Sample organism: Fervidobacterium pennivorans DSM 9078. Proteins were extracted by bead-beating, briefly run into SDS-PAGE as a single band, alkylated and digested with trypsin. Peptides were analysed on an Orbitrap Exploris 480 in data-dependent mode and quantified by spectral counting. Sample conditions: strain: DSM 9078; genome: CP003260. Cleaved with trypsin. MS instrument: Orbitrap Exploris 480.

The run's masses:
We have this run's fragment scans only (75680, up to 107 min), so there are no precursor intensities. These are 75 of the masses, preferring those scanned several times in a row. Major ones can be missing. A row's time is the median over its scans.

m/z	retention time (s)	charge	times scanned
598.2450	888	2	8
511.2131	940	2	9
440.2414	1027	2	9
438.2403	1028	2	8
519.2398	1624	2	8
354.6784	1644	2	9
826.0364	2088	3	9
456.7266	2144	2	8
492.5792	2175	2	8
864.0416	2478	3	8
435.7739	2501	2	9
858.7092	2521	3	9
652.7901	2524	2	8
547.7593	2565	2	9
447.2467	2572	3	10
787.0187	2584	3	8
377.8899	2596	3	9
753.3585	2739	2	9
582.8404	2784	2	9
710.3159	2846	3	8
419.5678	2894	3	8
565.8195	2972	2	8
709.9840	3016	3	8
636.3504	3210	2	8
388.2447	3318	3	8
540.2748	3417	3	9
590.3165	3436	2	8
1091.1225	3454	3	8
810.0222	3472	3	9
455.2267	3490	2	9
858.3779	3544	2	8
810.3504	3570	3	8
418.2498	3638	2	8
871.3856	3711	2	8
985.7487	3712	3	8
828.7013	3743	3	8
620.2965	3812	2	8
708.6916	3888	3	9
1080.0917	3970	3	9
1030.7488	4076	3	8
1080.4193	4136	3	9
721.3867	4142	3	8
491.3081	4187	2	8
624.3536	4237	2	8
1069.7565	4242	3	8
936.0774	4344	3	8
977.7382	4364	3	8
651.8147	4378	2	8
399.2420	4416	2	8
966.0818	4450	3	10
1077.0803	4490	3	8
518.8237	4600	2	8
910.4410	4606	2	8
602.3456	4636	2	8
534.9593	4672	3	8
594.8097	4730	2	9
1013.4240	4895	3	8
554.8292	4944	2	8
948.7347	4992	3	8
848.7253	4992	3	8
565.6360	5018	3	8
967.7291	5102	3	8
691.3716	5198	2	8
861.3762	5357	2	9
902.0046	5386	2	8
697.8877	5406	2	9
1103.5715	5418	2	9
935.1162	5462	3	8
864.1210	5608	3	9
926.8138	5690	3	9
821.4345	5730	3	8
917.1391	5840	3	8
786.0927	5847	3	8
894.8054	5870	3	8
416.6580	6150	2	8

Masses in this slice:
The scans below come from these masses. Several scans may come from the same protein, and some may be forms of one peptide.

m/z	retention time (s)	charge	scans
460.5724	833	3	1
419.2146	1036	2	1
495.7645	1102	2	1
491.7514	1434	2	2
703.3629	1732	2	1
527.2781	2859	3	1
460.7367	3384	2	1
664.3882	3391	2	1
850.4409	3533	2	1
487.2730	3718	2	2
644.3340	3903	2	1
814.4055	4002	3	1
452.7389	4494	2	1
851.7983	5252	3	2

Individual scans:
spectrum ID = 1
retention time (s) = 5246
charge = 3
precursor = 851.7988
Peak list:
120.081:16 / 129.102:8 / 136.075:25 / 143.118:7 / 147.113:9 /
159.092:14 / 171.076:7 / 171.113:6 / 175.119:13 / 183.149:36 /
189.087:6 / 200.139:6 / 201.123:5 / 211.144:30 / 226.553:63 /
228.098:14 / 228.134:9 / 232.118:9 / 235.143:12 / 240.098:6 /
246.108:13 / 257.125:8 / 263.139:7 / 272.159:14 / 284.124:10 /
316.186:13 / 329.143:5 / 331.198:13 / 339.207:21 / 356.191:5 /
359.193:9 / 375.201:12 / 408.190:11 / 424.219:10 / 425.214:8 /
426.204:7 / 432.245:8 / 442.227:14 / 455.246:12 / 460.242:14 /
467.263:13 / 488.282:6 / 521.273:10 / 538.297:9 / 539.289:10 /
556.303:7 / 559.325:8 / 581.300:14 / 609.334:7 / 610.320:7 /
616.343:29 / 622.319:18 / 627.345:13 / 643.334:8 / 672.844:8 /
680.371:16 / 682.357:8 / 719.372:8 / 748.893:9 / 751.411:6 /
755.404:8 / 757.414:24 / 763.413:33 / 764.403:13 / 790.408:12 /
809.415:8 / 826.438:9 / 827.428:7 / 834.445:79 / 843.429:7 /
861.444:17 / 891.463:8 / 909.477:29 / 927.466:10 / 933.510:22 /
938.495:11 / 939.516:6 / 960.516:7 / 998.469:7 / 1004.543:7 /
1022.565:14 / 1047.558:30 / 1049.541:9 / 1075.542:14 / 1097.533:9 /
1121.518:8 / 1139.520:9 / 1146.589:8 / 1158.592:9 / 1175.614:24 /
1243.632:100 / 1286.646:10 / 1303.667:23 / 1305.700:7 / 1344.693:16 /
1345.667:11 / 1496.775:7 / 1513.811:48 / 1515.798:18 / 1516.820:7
Identified fragments: 175.119 = y1, 375.201 = y3, 488.282 = y4, 559.325 = y5, 616.343 = y6, 763.413 = y7, 834.445 = y8, 933.510 = y9, 467.263 = y9^2+, 1047.558 = y10, 1175.614 = y11, 1303.667 = y12, 1513.811 = y14, 757.414 = y14^2+, 228.134 = b2, 356.191 = b3, 556.303 = b5, 627.345 = b6, 755.404 = b7, 826.438 = b8, 1158.592 = y11-NH3, 1286.646 = y12-NH3, 643.334 = y12-H2O^2+, 1496.775 = y14-NH3, 748.893 = y14-NH3^2+, 425.214 = b4-H2O, 426.204 = b4-NH3, 538.297 = b5-H2O, 539.289 = b5-NH3, 609.334 = b6-H2O, 610.320 = b6-NH3, 809.415 = b8-NH3, 909.477 = b9-H2O, 1022.565 = b10-H2O, 200.139 = a2, 143.118 = internal VA-CO, 171.113 = internal VA, 183.149 = internal IP-CO, 201.123 = internal SL, 211.144 = internal IP, 257.125 = internal QQ, 272.159 = internal SLA, 581.300 = internal PIQQN, 680.371 = internal PIQQNV, 120.081 = imm(F)
Rank 1: QVQSLAQATIPIQQNVAFGAIAER
P(correct): 99%

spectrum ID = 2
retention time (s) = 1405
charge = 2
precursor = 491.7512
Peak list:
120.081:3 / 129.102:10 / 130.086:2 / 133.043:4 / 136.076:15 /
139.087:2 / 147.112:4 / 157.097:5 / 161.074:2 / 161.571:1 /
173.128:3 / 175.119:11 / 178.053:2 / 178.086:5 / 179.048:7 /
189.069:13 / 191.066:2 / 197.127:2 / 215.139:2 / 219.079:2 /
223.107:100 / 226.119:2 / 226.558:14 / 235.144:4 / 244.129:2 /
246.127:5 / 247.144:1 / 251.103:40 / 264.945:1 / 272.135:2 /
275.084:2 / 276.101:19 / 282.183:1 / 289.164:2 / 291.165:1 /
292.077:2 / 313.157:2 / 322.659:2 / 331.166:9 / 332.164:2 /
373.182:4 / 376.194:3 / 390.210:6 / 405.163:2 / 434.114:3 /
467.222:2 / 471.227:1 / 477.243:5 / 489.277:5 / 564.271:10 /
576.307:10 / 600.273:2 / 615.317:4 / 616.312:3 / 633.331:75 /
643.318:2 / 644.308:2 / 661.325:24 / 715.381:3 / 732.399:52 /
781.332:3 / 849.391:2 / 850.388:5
Identified fragments: 175.119 = y1, 289.164 = y2, 390.210 = y3, 489.277 = y4, 576.307 = y5, 633.331 = y6, 732.399 = y7, 251.103 = b2, 272.135 = y2-NH3, 373.182 = y3-NH3, 615.317 = y6-H2O, 332.164 = b3-H2O, 223.107 = a2, 129.102 = internal VG-CO, 157.097 = internal VG, 226.119 = internal VGS-H2O, 244.129 = internal VGS, 136.076 = imm(Y)
Rank 1: SYVGSVTNR
P(correct): 99%
Likely interfering peptide: MGMPSTGSGR, 2+, precursor 490.72. Ions: 189.069 = b2, 376.194 = y4, 477.243 = y5, 564.271 = y6, 661.325 = y7, 849.391 = y9

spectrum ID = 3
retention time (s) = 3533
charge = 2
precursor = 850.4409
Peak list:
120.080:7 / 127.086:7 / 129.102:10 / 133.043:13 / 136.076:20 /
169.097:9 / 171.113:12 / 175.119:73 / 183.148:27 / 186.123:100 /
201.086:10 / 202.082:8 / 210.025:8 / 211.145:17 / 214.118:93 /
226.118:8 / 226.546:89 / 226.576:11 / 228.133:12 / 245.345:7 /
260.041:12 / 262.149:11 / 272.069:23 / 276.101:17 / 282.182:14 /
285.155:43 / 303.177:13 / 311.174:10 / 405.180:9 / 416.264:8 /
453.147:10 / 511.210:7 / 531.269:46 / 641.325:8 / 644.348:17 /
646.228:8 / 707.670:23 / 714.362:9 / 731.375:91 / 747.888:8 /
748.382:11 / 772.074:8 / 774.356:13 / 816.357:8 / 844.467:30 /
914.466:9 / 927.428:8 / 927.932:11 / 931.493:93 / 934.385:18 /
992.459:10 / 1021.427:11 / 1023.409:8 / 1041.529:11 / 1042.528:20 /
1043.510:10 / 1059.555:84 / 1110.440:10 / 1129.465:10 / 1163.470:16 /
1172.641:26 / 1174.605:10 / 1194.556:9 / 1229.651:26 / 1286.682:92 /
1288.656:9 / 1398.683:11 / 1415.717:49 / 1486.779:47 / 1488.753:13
Identified fragments: 175.119 = y1, 303.177 = y2, 416.264 = y3, 644.348 = y5, 731.375 = y6, 844.467 = y7, 931.493 = y8, 1059.555 = y9, 1172.641 = y10, 1229.651 = y11, 1286.682 = y12, 1415.717 = y13, 214.118 = b2, 285.155 = b3, 641.325 = b7, 714.362 = y6-NH3, 914.466 = y8-NH3, 1042.528 = y9-NH3, 1398.683 = y13-NH3, 511.210 = b6-NH3, 186.123 = a2, 171.113 = internal VA, 201.086 = internal AE, 202.082 = internal SN, 228.133 = internal NL
Rank 1: NVAEGGLQSISNNLQR
P(correct): 99%

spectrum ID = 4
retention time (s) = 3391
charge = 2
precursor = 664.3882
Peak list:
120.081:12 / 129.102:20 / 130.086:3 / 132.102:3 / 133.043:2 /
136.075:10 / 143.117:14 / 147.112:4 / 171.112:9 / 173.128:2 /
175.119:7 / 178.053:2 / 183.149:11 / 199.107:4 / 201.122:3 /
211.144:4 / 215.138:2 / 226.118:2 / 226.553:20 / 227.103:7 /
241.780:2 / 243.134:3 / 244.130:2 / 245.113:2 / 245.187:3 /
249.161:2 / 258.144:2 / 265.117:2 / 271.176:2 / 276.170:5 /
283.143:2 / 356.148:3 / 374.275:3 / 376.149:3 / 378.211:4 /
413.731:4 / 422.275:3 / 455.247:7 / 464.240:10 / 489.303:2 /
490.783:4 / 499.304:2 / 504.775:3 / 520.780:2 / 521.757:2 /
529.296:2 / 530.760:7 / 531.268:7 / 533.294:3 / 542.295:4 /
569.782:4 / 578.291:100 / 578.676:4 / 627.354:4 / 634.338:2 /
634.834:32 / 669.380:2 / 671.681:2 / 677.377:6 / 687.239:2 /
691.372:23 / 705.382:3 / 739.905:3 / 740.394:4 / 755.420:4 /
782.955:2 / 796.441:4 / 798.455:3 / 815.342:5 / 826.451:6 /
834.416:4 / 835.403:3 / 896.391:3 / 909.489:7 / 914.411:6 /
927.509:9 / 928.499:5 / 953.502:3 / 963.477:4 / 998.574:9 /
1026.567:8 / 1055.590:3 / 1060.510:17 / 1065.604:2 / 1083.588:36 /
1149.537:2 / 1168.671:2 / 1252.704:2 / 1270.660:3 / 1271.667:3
Identified fragments: 132.102 = y1, 245.187 = y2, 499.304 = b4, 627.354 = b5, 755.420 = b6, 378.211 = b6^2+, 826.451 = b7, 413.731 = b7^2+, 927.509 = b8, 1026.567 = b9, 1083.588 = b10, 542.295 = b10^2+, 909.489 = b8-H2O, 455.247 = b8-H2O^2+, 504.775 = b9-H2O^2+, 533.294 = b10-H2O^2+, 798.455 = a7, 998.574 = a9, 1055.590 = a10
Rank 1: TRLQQQATVGIL
P(correct): 99%

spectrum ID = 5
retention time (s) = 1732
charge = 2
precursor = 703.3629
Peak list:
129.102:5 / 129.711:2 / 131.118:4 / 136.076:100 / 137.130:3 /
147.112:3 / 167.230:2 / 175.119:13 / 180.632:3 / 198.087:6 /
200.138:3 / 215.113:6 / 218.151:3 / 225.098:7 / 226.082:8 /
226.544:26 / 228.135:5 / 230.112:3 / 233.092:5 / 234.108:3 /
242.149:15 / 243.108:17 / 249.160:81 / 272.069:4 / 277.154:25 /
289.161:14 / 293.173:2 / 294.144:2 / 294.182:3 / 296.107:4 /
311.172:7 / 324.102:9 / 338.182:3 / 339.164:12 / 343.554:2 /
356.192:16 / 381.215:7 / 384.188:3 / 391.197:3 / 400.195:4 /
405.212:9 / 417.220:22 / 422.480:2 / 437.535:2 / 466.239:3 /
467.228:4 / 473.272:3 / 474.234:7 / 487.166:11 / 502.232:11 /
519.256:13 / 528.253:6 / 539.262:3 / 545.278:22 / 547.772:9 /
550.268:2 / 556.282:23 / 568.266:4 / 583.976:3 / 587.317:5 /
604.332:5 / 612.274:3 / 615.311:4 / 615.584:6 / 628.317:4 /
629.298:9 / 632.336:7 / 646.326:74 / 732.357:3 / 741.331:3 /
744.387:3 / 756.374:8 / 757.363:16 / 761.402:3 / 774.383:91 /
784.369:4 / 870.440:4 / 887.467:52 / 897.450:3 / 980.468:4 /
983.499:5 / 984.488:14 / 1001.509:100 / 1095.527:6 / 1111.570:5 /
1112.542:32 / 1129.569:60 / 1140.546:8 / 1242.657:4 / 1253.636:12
Identified fragments: 175.119 = y1, 289.161 = y2, 417.220 = y3, 545.278 = y4, 646.326 = y5, 774.383 = y6, 887.467 = y7, 1001.509 = y8, 1129.569 = y9, 1242.657 = y10, 277.154 = b2, 405.212 = b3, 519.256 = b4, 632.336 = b5, 400.195 = y3-NH3, 528.253 = y4-NH3, 628.317 = y5-H2O, 629.298 = y5-NH3, 756.374 = y6-H2O, 757.363 = y6-NH3, 870.440 = y7-NH3, 983.499 = y8-H2O, 984.488 = y8-NH3, 1112.542 = y9-NH3, 556.282 = y9-H2O^2+, 502.232 = b4-NH3, 615.311 = b5-NH3, 249.160 = a2, 200.138 = internal NL-CO, 215.113 = internal QN-CO, 228.135 = internal NL, 230.112 = internal QT, 242.149 = internal LQ, 243.108 = internal QN, 356.192 = internal LQN, 136.076 = imm(Y)
Rank 1: YLQNLQTQQNR
P(correct): 99%

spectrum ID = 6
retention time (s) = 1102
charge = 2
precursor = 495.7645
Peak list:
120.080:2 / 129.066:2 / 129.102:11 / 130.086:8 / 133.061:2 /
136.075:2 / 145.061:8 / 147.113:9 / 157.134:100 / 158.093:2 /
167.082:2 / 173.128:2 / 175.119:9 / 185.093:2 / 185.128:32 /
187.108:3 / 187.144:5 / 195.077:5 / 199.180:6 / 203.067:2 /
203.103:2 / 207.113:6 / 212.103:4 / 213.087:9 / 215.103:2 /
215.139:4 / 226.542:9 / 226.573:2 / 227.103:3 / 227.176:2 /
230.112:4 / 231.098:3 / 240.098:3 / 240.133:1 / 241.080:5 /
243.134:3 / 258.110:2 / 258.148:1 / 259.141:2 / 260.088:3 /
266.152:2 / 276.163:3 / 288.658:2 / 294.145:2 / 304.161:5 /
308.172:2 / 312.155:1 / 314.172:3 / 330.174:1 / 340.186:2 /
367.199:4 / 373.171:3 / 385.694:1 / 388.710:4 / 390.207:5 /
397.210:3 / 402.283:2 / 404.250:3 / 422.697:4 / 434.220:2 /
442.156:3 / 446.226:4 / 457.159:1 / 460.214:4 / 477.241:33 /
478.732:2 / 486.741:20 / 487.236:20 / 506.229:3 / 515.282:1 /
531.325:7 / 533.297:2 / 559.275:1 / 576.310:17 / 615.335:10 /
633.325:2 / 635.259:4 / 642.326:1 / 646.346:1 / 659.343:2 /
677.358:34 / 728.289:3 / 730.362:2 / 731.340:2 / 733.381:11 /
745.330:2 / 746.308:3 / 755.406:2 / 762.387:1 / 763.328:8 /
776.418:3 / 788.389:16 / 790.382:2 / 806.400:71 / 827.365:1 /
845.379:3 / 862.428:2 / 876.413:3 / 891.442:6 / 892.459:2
Identified fragments: 175.119 = y1, 390.207 = y3, 477.241 = y4, 576.310 = y5, 288.658 = y5^2+, 677.358 = y6, 806.400 = y7, 185.128 = b2, 314.172 = b3, 158.093 = y1-NH3, 259.141 = y2-NH3, 460.214 = y4-NH3, 659.343 = y6-H2O, 330.174 = y6-H2O^2+, 788.389 = y7-H2O, 397.210 = b4-H2O, 157.134 = a2, 187.108 = internal VS, 203.103 = internal ET-CO, 213.087 = internal ET-H2O, 215.139 = internal IE-CO, 231.098 = internal ET, 243.134 = internal IE
Rank 1: AIETVSNTR
P(correct): 99%

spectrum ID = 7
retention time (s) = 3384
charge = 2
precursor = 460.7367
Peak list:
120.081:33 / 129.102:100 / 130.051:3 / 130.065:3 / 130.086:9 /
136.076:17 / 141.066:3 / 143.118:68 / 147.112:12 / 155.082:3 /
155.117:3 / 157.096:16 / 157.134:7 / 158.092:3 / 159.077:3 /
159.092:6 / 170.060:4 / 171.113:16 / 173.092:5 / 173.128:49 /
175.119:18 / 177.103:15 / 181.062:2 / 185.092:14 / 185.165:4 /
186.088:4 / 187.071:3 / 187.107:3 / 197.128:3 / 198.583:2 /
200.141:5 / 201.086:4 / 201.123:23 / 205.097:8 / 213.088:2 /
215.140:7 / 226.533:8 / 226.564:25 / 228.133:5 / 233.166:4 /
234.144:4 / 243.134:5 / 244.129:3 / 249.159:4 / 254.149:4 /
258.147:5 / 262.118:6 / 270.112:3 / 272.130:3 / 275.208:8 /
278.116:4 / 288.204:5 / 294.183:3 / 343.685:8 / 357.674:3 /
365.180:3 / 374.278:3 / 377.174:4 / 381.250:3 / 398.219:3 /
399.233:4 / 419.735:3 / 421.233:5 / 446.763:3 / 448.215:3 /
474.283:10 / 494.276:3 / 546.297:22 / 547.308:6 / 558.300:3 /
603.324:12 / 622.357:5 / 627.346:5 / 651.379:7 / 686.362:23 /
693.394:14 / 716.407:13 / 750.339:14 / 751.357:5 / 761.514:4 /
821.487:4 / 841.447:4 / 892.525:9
Identified fragments: 175.119 = y1, 288.204 = y2, 474.283 = y3, 603.324 = y4, 171.113 = b2, 158.092 = y1-NH3, 686.362 = y5-CH4SO, 254.149 = b3-CH4SO, 143.118 = a2, 159.092 = imm(W)
Rank 1: GIM(+15.99)EWIR
P(correct): 98%
Likely interfering peptide: GVSLEAAVNYVKK, 3+, precursor 459.93. Ions: 147.112 = y1, 157.096 = b2, 244.129 = b3, 275.208 = y2, 374.278 = y3, 651.379 = y5, 821.487 = y7, 892.525 = y8

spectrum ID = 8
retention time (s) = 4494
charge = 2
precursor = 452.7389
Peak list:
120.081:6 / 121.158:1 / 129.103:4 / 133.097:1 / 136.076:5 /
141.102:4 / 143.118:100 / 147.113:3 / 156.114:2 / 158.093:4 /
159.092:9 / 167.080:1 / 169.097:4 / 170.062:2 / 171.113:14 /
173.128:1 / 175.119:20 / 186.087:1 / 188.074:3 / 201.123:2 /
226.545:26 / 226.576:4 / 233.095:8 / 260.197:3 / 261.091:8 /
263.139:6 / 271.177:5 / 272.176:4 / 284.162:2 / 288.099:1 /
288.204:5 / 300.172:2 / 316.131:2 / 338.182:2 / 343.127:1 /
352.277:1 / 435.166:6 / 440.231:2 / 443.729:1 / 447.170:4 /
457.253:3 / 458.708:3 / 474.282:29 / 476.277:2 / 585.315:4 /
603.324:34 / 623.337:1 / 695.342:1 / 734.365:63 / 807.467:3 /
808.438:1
Against scan 7, the neutral mass is about 16.00 Da lighter. Shared peaks include scan 7's b2, y1, y2, y3 and y4.
Identified fragments: 175.119 = y1, 288.204 = y2, 474.282 = y3, 603.324 = y4, 734.365 = y5, 171.113 = b2, 158.093 = y1-NH3, 271.177 = y2-NH3, 457.253 = y3-NH3, 585.315 = y4-H2O, 143.118 = a2, 443.729 = precursor-H2O^2+, 233.095 = internal ME-CO, 261.091 = internal ME, 272.176 = internal WI-CO, 300.172 = internal WI, 316.131 = internal EW, 447.170 = internal MEW, 159.092 = imm(W)
Rank 1: GIMEWIR
P(correct): 98%

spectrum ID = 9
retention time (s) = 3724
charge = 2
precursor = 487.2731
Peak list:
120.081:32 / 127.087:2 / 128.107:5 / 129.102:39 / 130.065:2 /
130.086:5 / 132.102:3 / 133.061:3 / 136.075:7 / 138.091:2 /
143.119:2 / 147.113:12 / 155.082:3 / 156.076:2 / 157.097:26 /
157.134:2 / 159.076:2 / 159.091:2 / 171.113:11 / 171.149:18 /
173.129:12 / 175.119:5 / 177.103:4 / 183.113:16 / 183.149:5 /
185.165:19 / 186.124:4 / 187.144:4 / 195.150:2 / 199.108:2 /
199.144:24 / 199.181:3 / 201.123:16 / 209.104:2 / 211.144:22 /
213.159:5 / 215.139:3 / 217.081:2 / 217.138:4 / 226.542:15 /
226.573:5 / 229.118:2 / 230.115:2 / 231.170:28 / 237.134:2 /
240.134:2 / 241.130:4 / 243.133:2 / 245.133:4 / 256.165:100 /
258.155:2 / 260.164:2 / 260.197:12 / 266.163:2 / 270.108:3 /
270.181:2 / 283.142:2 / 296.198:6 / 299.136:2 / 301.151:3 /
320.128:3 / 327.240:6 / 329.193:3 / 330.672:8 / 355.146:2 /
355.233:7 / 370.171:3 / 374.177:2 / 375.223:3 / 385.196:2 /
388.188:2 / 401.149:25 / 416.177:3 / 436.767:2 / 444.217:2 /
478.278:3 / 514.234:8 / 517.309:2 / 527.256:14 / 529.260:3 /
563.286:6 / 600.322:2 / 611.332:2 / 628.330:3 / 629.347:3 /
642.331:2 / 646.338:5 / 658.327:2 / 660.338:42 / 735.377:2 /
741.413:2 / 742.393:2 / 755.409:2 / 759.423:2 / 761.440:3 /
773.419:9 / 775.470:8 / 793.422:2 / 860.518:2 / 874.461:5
Identified fragments: 147.113 = y1, 260.197 = y2, 375.223 = y3, 563.286 = y5, 660.338 = y6, 330.672 = y6^2+, 773.419 = y7, 874.461 = y8, 201.123 = b2, 129.102 = y1-H2O, 130.086 = y1-NH3, 642.331 = y6-H2O, 755.409 = y7-H2O, 183.113 = b2-H2O, 296.198 = b3-H2O, 173.129 = a2, 401.149 = internal PGMD, 514.234 = internal PGMDI
Rank 1: VTLPGMDIK
P(correct): 99%

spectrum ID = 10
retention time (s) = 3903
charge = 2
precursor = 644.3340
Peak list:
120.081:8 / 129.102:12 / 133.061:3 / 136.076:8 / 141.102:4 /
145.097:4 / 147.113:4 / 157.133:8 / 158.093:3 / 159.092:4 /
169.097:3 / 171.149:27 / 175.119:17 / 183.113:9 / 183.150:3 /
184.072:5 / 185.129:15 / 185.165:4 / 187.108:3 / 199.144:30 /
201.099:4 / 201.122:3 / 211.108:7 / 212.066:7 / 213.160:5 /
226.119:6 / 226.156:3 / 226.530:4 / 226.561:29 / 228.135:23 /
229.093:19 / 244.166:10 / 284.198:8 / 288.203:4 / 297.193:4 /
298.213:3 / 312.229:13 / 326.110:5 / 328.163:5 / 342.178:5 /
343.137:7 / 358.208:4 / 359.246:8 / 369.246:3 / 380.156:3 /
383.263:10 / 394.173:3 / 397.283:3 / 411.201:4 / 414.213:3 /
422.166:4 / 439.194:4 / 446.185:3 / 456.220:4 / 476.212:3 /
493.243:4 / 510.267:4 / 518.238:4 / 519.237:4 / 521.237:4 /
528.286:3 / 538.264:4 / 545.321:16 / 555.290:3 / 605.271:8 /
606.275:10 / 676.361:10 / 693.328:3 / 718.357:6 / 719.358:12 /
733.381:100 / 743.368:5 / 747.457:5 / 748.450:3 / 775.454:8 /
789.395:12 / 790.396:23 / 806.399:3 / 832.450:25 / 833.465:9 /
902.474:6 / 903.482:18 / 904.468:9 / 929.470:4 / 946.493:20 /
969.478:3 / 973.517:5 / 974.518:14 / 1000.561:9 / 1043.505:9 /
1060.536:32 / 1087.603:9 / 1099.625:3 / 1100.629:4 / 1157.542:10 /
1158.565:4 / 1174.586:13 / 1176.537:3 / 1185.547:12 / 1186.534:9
Identified fragments: 175.119 = y1, 288.203 = y2, 545.321 = y4, 676.361 = y5, 733.381 = y6, 832.450 = y7, 946.493 = y8, 1060.536 = y9, 1174.586 = y10, 228.135 = b2, 342.178 = b3, 456.220 = b4, 555.290 = b5, 158.093 = y1-NH3, 929.470 = y8-NH3, 1043.505 = y9-NH3, 211.108 = b2-NH3, 439.194 = b4-NH3, 538.264 = b5-NH3, 328.163 = internal NNV, 343.137 = internal NNN, 446.185 = internal GMWA, 159.092 = imm(W)
Rank 1: INNNVGMWAIR
P(correct): 99%
Likely interfering peptide: VVIAIALSC(+57.02)NPK, 2+, precursor 642.87. Ions: 147.113 = y1, 199.144 = b2, 244.166 = y2, 312.229 = b3, 358.208 = y3, 383.263 = b4, 518.238 = y4, 605.271 = y5, 718.357 = y6, 789.395 = y7, 902.474 = y8, 973.517 = y9

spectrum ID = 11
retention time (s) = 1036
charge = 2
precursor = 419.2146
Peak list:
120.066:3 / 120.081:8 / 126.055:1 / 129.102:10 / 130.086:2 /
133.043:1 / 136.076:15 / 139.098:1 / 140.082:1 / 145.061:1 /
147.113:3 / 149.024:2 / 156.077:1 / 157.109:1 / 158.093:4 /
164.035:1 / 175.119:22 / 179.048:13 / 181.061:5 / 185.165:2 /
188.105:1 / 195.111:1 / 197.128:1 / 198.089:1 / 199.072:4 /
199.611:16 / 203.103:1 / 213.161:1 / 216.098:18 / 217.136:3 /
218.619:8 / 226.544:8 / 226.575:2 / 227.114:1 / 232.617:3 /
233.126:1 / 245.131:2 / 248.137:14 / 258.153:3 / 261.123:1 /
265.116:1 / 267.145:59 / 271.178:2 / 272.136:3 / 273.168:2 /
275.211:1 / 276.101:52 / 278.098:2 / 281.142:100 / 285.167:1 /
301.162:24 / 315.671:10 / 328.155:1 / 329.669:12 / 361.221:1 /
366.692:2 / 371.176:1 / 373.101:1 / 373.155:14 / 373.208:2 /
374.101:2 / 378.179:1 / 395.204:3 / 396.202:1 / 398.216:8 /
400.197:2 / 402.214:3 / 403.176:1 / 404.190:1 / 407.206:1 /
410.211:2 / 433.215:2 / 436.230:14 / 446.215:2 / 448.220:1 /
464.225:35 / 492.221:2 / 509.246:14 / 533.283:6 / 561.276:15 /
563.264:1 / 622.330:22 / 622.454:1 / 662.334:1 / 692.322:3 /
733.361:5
Identified fragments: 175.119 = y1, 395.204 = y3, 509.246 = y4, 622.330 = y5, 216.098 = b2, 157.109 = y1-H2O, 158.093 = y1-NH3, 378.179 = y3-NH3, 492.221 = y4-NH3, 733.361 = y6-NH3, 198.089 = b2-H2O, 199.072 = b2-NH3, 188.105 = a2, 410.211 = precursor-H2O^2+, 136.076 = imm(Y)
Rank 1: SQINGYR
P(correct): 95%

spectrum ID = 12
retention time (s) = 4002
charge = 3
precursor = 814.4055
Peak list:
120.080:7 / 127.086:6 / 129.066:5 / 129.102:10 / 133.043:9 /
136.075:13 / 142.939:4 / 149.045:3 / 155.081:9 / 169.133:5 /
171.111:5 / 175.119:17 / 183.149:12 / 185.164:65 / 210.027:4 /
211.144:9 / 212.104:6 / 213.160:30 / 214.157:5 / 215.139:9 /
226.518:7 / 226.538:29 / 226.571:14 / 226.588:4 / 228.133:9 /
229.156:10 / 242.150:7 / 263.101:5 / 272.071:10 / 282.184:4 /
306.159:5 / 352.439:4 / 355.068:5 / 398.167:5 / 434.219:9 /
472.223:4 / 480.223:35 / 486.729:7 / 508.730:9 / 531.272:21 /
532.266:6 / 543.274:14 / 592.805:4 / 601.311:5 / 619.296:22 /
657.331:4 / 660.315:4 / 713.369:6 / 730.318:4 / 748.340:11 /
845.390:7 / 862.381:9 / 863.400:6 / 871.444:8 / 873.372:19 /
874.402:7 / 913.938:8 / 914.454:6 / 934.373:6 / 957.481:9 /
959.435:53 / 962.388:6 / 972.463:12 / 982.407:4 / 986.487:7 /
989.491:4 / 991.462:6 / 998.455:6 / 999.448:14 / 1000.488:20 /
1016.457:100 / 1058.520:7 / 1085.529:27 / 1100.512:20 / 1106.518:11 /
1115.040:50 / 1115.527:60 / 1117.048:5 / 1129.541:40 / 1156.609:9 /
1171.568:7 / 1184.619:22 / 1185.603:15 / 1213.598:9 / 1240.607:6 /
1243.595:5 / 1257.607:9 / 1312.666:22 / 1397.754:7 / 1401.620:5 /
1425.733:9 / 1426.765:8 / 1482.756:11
Identified fragments: 175.119 = y1, 306.159 = y2, 434.219 = y3, 619.296 = y5, 748.340 = y6, 862.381 = y7, 959.435 = y8, 480.223 = y8^2+, 1016.457 = y9, 508.730 = y9^2+, 1129.541 = y10, 1257.607 = y11, 1000.488 = y17^2+, 1115.040 = y20^2+, 1171.568 = y21^2+, 213.160 = b2, 957.481 = b9, 1085.529 = b10, 543.274 = b10^2+, 1184.619 = b11, 592.805 = b11^2+, 1312.666 = b12, 1425.733 = b13, 713.369 = b13^2+, 1482.756 = b14, 730.318 = y6-H2O, 998.455 = y9-H2O, 1106.518 = y20-NH3^2+, 185.164 = a2, 1156.609 = a11, 1397.754 = a13, 127.086 = internal GP-CO, 155.081 = internal GP, 171.111 = internal LG, 212.104 = internal PN, 214.157 = internal QL-CO, 228.133 = internal QV, 242.150 = internal QL, 398.167 = internal GPNE
Rank 1: VLGGDIRDMQVQLGPNEGQQMR
P(correct): 99%

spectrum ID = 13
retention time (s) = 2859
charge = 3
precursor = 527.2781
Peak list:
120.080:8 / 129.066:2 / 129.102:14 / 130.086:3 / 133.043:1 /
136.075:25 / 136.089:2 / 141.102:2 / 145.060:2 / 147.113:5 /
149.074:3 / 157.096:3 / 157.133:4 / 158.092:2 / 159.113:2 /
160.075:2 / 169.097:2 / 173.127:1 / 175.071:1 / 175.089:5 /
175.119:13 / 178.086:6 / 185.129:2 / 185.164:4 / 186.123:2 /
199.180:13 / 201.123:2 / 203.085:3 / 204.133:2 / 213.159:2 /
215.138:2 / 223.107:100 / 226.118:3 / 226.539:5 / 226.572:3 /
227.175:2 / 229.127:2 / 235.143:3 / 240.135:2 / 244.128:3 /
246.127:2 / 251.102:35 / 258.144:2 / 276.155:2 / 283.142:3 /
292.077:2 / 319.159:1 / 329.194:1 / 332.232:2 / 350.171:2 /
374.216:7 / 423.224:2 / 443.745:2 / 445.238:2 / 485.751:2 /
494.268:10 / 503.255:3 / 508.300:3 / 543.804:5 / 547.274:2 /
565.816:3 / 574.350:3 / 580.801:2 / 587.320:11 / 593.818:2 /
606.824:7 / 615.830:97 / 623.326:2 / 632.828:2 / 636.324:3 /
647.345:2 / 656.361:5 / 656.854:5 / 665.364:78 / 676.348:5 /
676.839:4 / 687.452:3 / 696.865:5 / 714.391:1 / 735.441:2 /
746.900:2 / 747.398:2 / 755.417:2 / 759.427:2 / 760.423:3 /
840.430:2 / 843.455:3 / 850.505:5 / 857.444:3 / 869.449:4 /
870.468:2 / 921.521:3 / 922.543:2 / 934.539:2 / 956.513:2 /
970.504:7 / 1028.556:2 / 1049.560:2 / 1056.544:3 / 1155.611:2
Identified fragments: 175.119 = y1, 374.216 = y4, 503.255 = y5, 443.745 = y8^2+, 494.268 = y9^2+, 543.804 = y10^2+, 587.320 = y11^2+, 615.830 = y12^2+, 665.364 = y13^2+, 746.900 = y14^2+, 251.102 = b2, 350.171 = b3, 158.092 = y1-NH3, 229.127 = y2-NH3, 755.417 = y7-NH3, 869.449 = y8-NH3, 970.504 = y9-NH3, 485.751 = y9-NH3^2+, 1155.611 = y11-H2O, 606.824 = y12-H2O^2+, 656.361 = y13-H2O^2+, 656.854 = y13-NH3^2+, 223.107 = a2, 129.066 = internal GA, 129.102 = internal VG-CO, 145.060 = internal GS, 157.096 = internal VG, 173.127 = internal VT-CO, 201.123 = internal VT, 226.118 = internal VGS-H2O, 244.128 = internal VGS, 136.075 = imm(Y), 747.398 = y14^2+ 13C
Rank 1: SYVGSVTNRLEGAAR
P(correct): 99%
Likely interfering peptide: IISSQDAQKLAFEK, 3+, precursor 526.62. Ions: 147.113 = y1, 227.175 = b2, 276.155 = y2, 423.224 = y3, 735.441 = y6, 934.539 = y8, 1049.560 = y9

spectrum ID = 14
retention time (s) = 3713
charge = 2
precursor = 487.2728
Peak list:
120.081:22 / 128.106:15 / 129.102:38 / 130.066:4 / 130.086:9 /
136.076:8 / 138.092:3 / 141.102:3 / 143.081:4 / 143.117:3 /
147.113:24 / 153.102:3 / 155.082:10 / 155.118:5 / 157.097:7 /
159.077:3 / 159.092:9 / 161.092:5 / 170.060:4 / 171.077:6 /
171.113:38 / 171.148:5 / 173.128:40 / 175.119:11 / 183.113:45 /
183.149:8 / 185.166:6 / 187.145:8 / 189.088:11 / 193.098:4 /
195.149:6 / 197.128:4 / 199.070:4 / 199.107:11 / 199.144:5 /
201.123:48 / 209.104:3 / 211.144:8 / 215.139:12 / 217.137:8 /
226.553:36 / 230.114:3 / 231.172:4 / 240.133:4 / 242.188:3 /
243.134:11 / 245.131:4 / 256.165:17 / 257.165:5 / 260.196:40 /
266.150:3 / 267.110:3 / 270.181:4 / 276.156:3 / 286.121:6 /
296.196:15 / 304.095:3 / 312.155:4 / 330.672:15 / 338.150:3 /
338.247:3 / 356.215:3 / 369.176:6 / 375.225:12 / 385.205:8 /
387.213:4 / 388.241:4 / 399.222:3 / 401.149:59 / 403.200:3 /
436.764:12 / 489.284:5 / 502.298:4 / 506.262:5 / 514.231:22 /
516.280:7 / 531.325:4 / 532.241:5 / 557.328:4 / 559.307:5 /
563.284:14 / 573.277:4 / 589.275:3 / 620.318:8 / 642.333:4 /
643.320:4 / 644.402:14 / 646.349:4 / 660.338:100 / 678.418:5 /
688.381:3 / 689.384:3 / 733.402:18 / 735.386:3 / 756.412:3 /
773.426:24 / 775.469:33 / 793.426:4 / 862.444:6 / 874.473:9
Same precursor as scan 9 and at about the same time. The peaks in common include that scan's y1, y2, y3, y5, y6, y6^2+, y7 and y8.
Identified fragments: 147.113 = y1, 260.196 = y2, 375.225 = y3, 506.262 = y4, 563.284 = y5, 660.338 = y6, 330.672 = y6^2+, 773.426 = y7, 387.213 = y7^2+, 874.473 = y8, 201.123 = b2, 129.102 = y1-H2O, 130.086 = y1-NH3, 242.188 = y2-H2O, 642.333 = y6-H2O, 643.320 = y6-NH3, 183.113 = b2-H2O, 296.196 = b3-H2O, 173.128 = a2, 286.121 = internal PGM, 304.095 = internal GMD, 401.149 = internal PGMD, 514.231 = internal PGMDI
Rank 1: VTLPGMDIK
P(correct): 99%

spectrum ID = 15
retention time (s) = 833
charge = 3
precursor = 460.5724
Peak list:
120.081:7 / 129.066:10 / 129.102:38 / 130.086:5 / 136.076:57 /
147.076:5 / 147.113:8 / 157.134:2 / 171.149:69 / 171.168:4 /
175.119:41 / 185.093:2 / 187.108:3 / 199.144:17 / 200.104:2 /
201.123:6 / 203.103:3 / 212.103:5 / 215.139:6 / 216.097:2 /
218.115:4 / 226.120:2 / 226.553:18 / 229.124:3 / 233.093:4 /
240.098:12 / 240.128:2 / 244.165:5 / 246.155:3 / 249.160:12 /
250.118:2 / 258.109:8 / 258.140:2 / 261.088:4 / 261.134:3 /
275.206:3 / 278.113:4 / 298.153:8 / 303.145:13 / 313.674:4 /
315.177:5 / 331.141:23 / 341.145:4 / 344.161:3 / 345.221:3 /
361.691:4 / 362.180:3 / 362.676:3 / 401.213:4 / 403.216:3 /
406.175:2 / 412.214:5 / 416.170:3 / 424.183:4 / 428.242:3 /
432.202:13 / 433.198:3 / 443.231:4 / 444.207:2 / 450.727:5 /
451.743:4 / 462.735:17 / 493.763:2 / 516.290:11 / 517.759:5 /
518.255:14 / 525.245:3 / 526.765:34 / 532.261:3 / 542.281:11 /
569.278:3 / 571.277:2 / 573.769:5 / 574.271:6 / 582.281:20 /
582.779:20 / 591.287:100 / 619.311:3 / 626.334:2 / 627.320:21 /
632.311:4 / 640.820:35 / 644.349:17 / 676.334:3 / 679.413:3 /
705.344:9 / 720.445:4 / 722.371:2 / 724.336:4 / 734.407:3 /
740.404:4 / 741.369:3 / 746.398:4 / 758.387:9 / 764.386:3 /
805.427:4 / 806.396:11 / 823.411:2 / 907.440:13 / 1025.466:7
Identified fragments: 175.119 = y1, 722.371 = y5, 361.691 = y5^2+, 823.411 = y6, 412.214 = y6^2+, 462.735 = y7^2+, 526.765 = y8^2+, 591.287 = y9^2+, 640.820 = y10^2+, 199.144 = b2, 428.242 = y3-NH3, 542.281 = y4-NH3, 705.344 = y5-NH3, 806.396 = y6-NH3, 907.440 = y7-NH3, 517.759 = y8-H2O^2+, 518.255 = y8-NH3^2+, 582.281 = y9-H2O^2+, 582.779 = y9-NH3^2+, 632.311 = y10-NH3^2+, 171.149 = a2, 185.093 = internal TT-H2O, 203.103 = internal TT, 240.098 = internal EQ-H2O, 250.118 = internal YN-CO, 258.109 = internal EQ, 278.113 = internal YN, 136.076 = imm(Y)
Rank 1: VVEQTTYNNRR
P(correct): 99%

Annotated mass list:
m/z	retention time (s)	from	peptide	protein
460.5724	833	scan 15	VVEQTTYNNRR	Flagellin (H9UEF4)
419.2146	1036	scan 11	SQINGYR	Flagellin (H9UEF4)
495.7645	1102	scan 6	AIETVSNTR	Flagellin (H9UEF4)
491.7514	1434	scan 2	SYVGSVTNR	Flagellin (H9UEF4)
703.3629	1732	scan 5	YLQNLQTQQNR	Flagellin (H9UEF4)
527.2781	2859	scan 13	SYVGSVTNRLEGAAR	Flagellin (H9UEF4)
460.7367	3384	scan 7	GIM(+15.99)EWIR	Flagellin (H9UEF4)
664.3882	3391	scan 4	TRLQQQATVGIL	Flagellin (H9UEF4)
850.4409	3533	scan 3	NVAEGGLQSISNNLQR	Flagellin (H9UEF4)
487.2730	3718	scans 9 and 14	VTLPGMDIK	Flagellin (H9UEF4)
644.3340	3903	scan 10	INNNVGMWAIR	Flagellin (H9UEF4)
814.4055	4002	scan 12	VLGGDIRDMQVQLGPNEGQQMR	Flagellin (H9UEF4)
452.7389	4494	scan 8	GIMEWIR	Flagellin (H9UEF4)
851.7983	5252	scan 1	QVQSLAQATIPIQQNVAFGAIAER	Flagellin (H9UEF4)

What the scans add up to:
- Scans 1, 2, 3, 4, 5, 6, 7, 8, 9, 10, 11, 12, 13, 14 and 15: 13 peptides of Flagellin (Ferpe_1847, H9UEF4). These scans cover residues 3-48, 51-57, 71-86, 121-162, 187-210 and 234-252 of its 267 residues.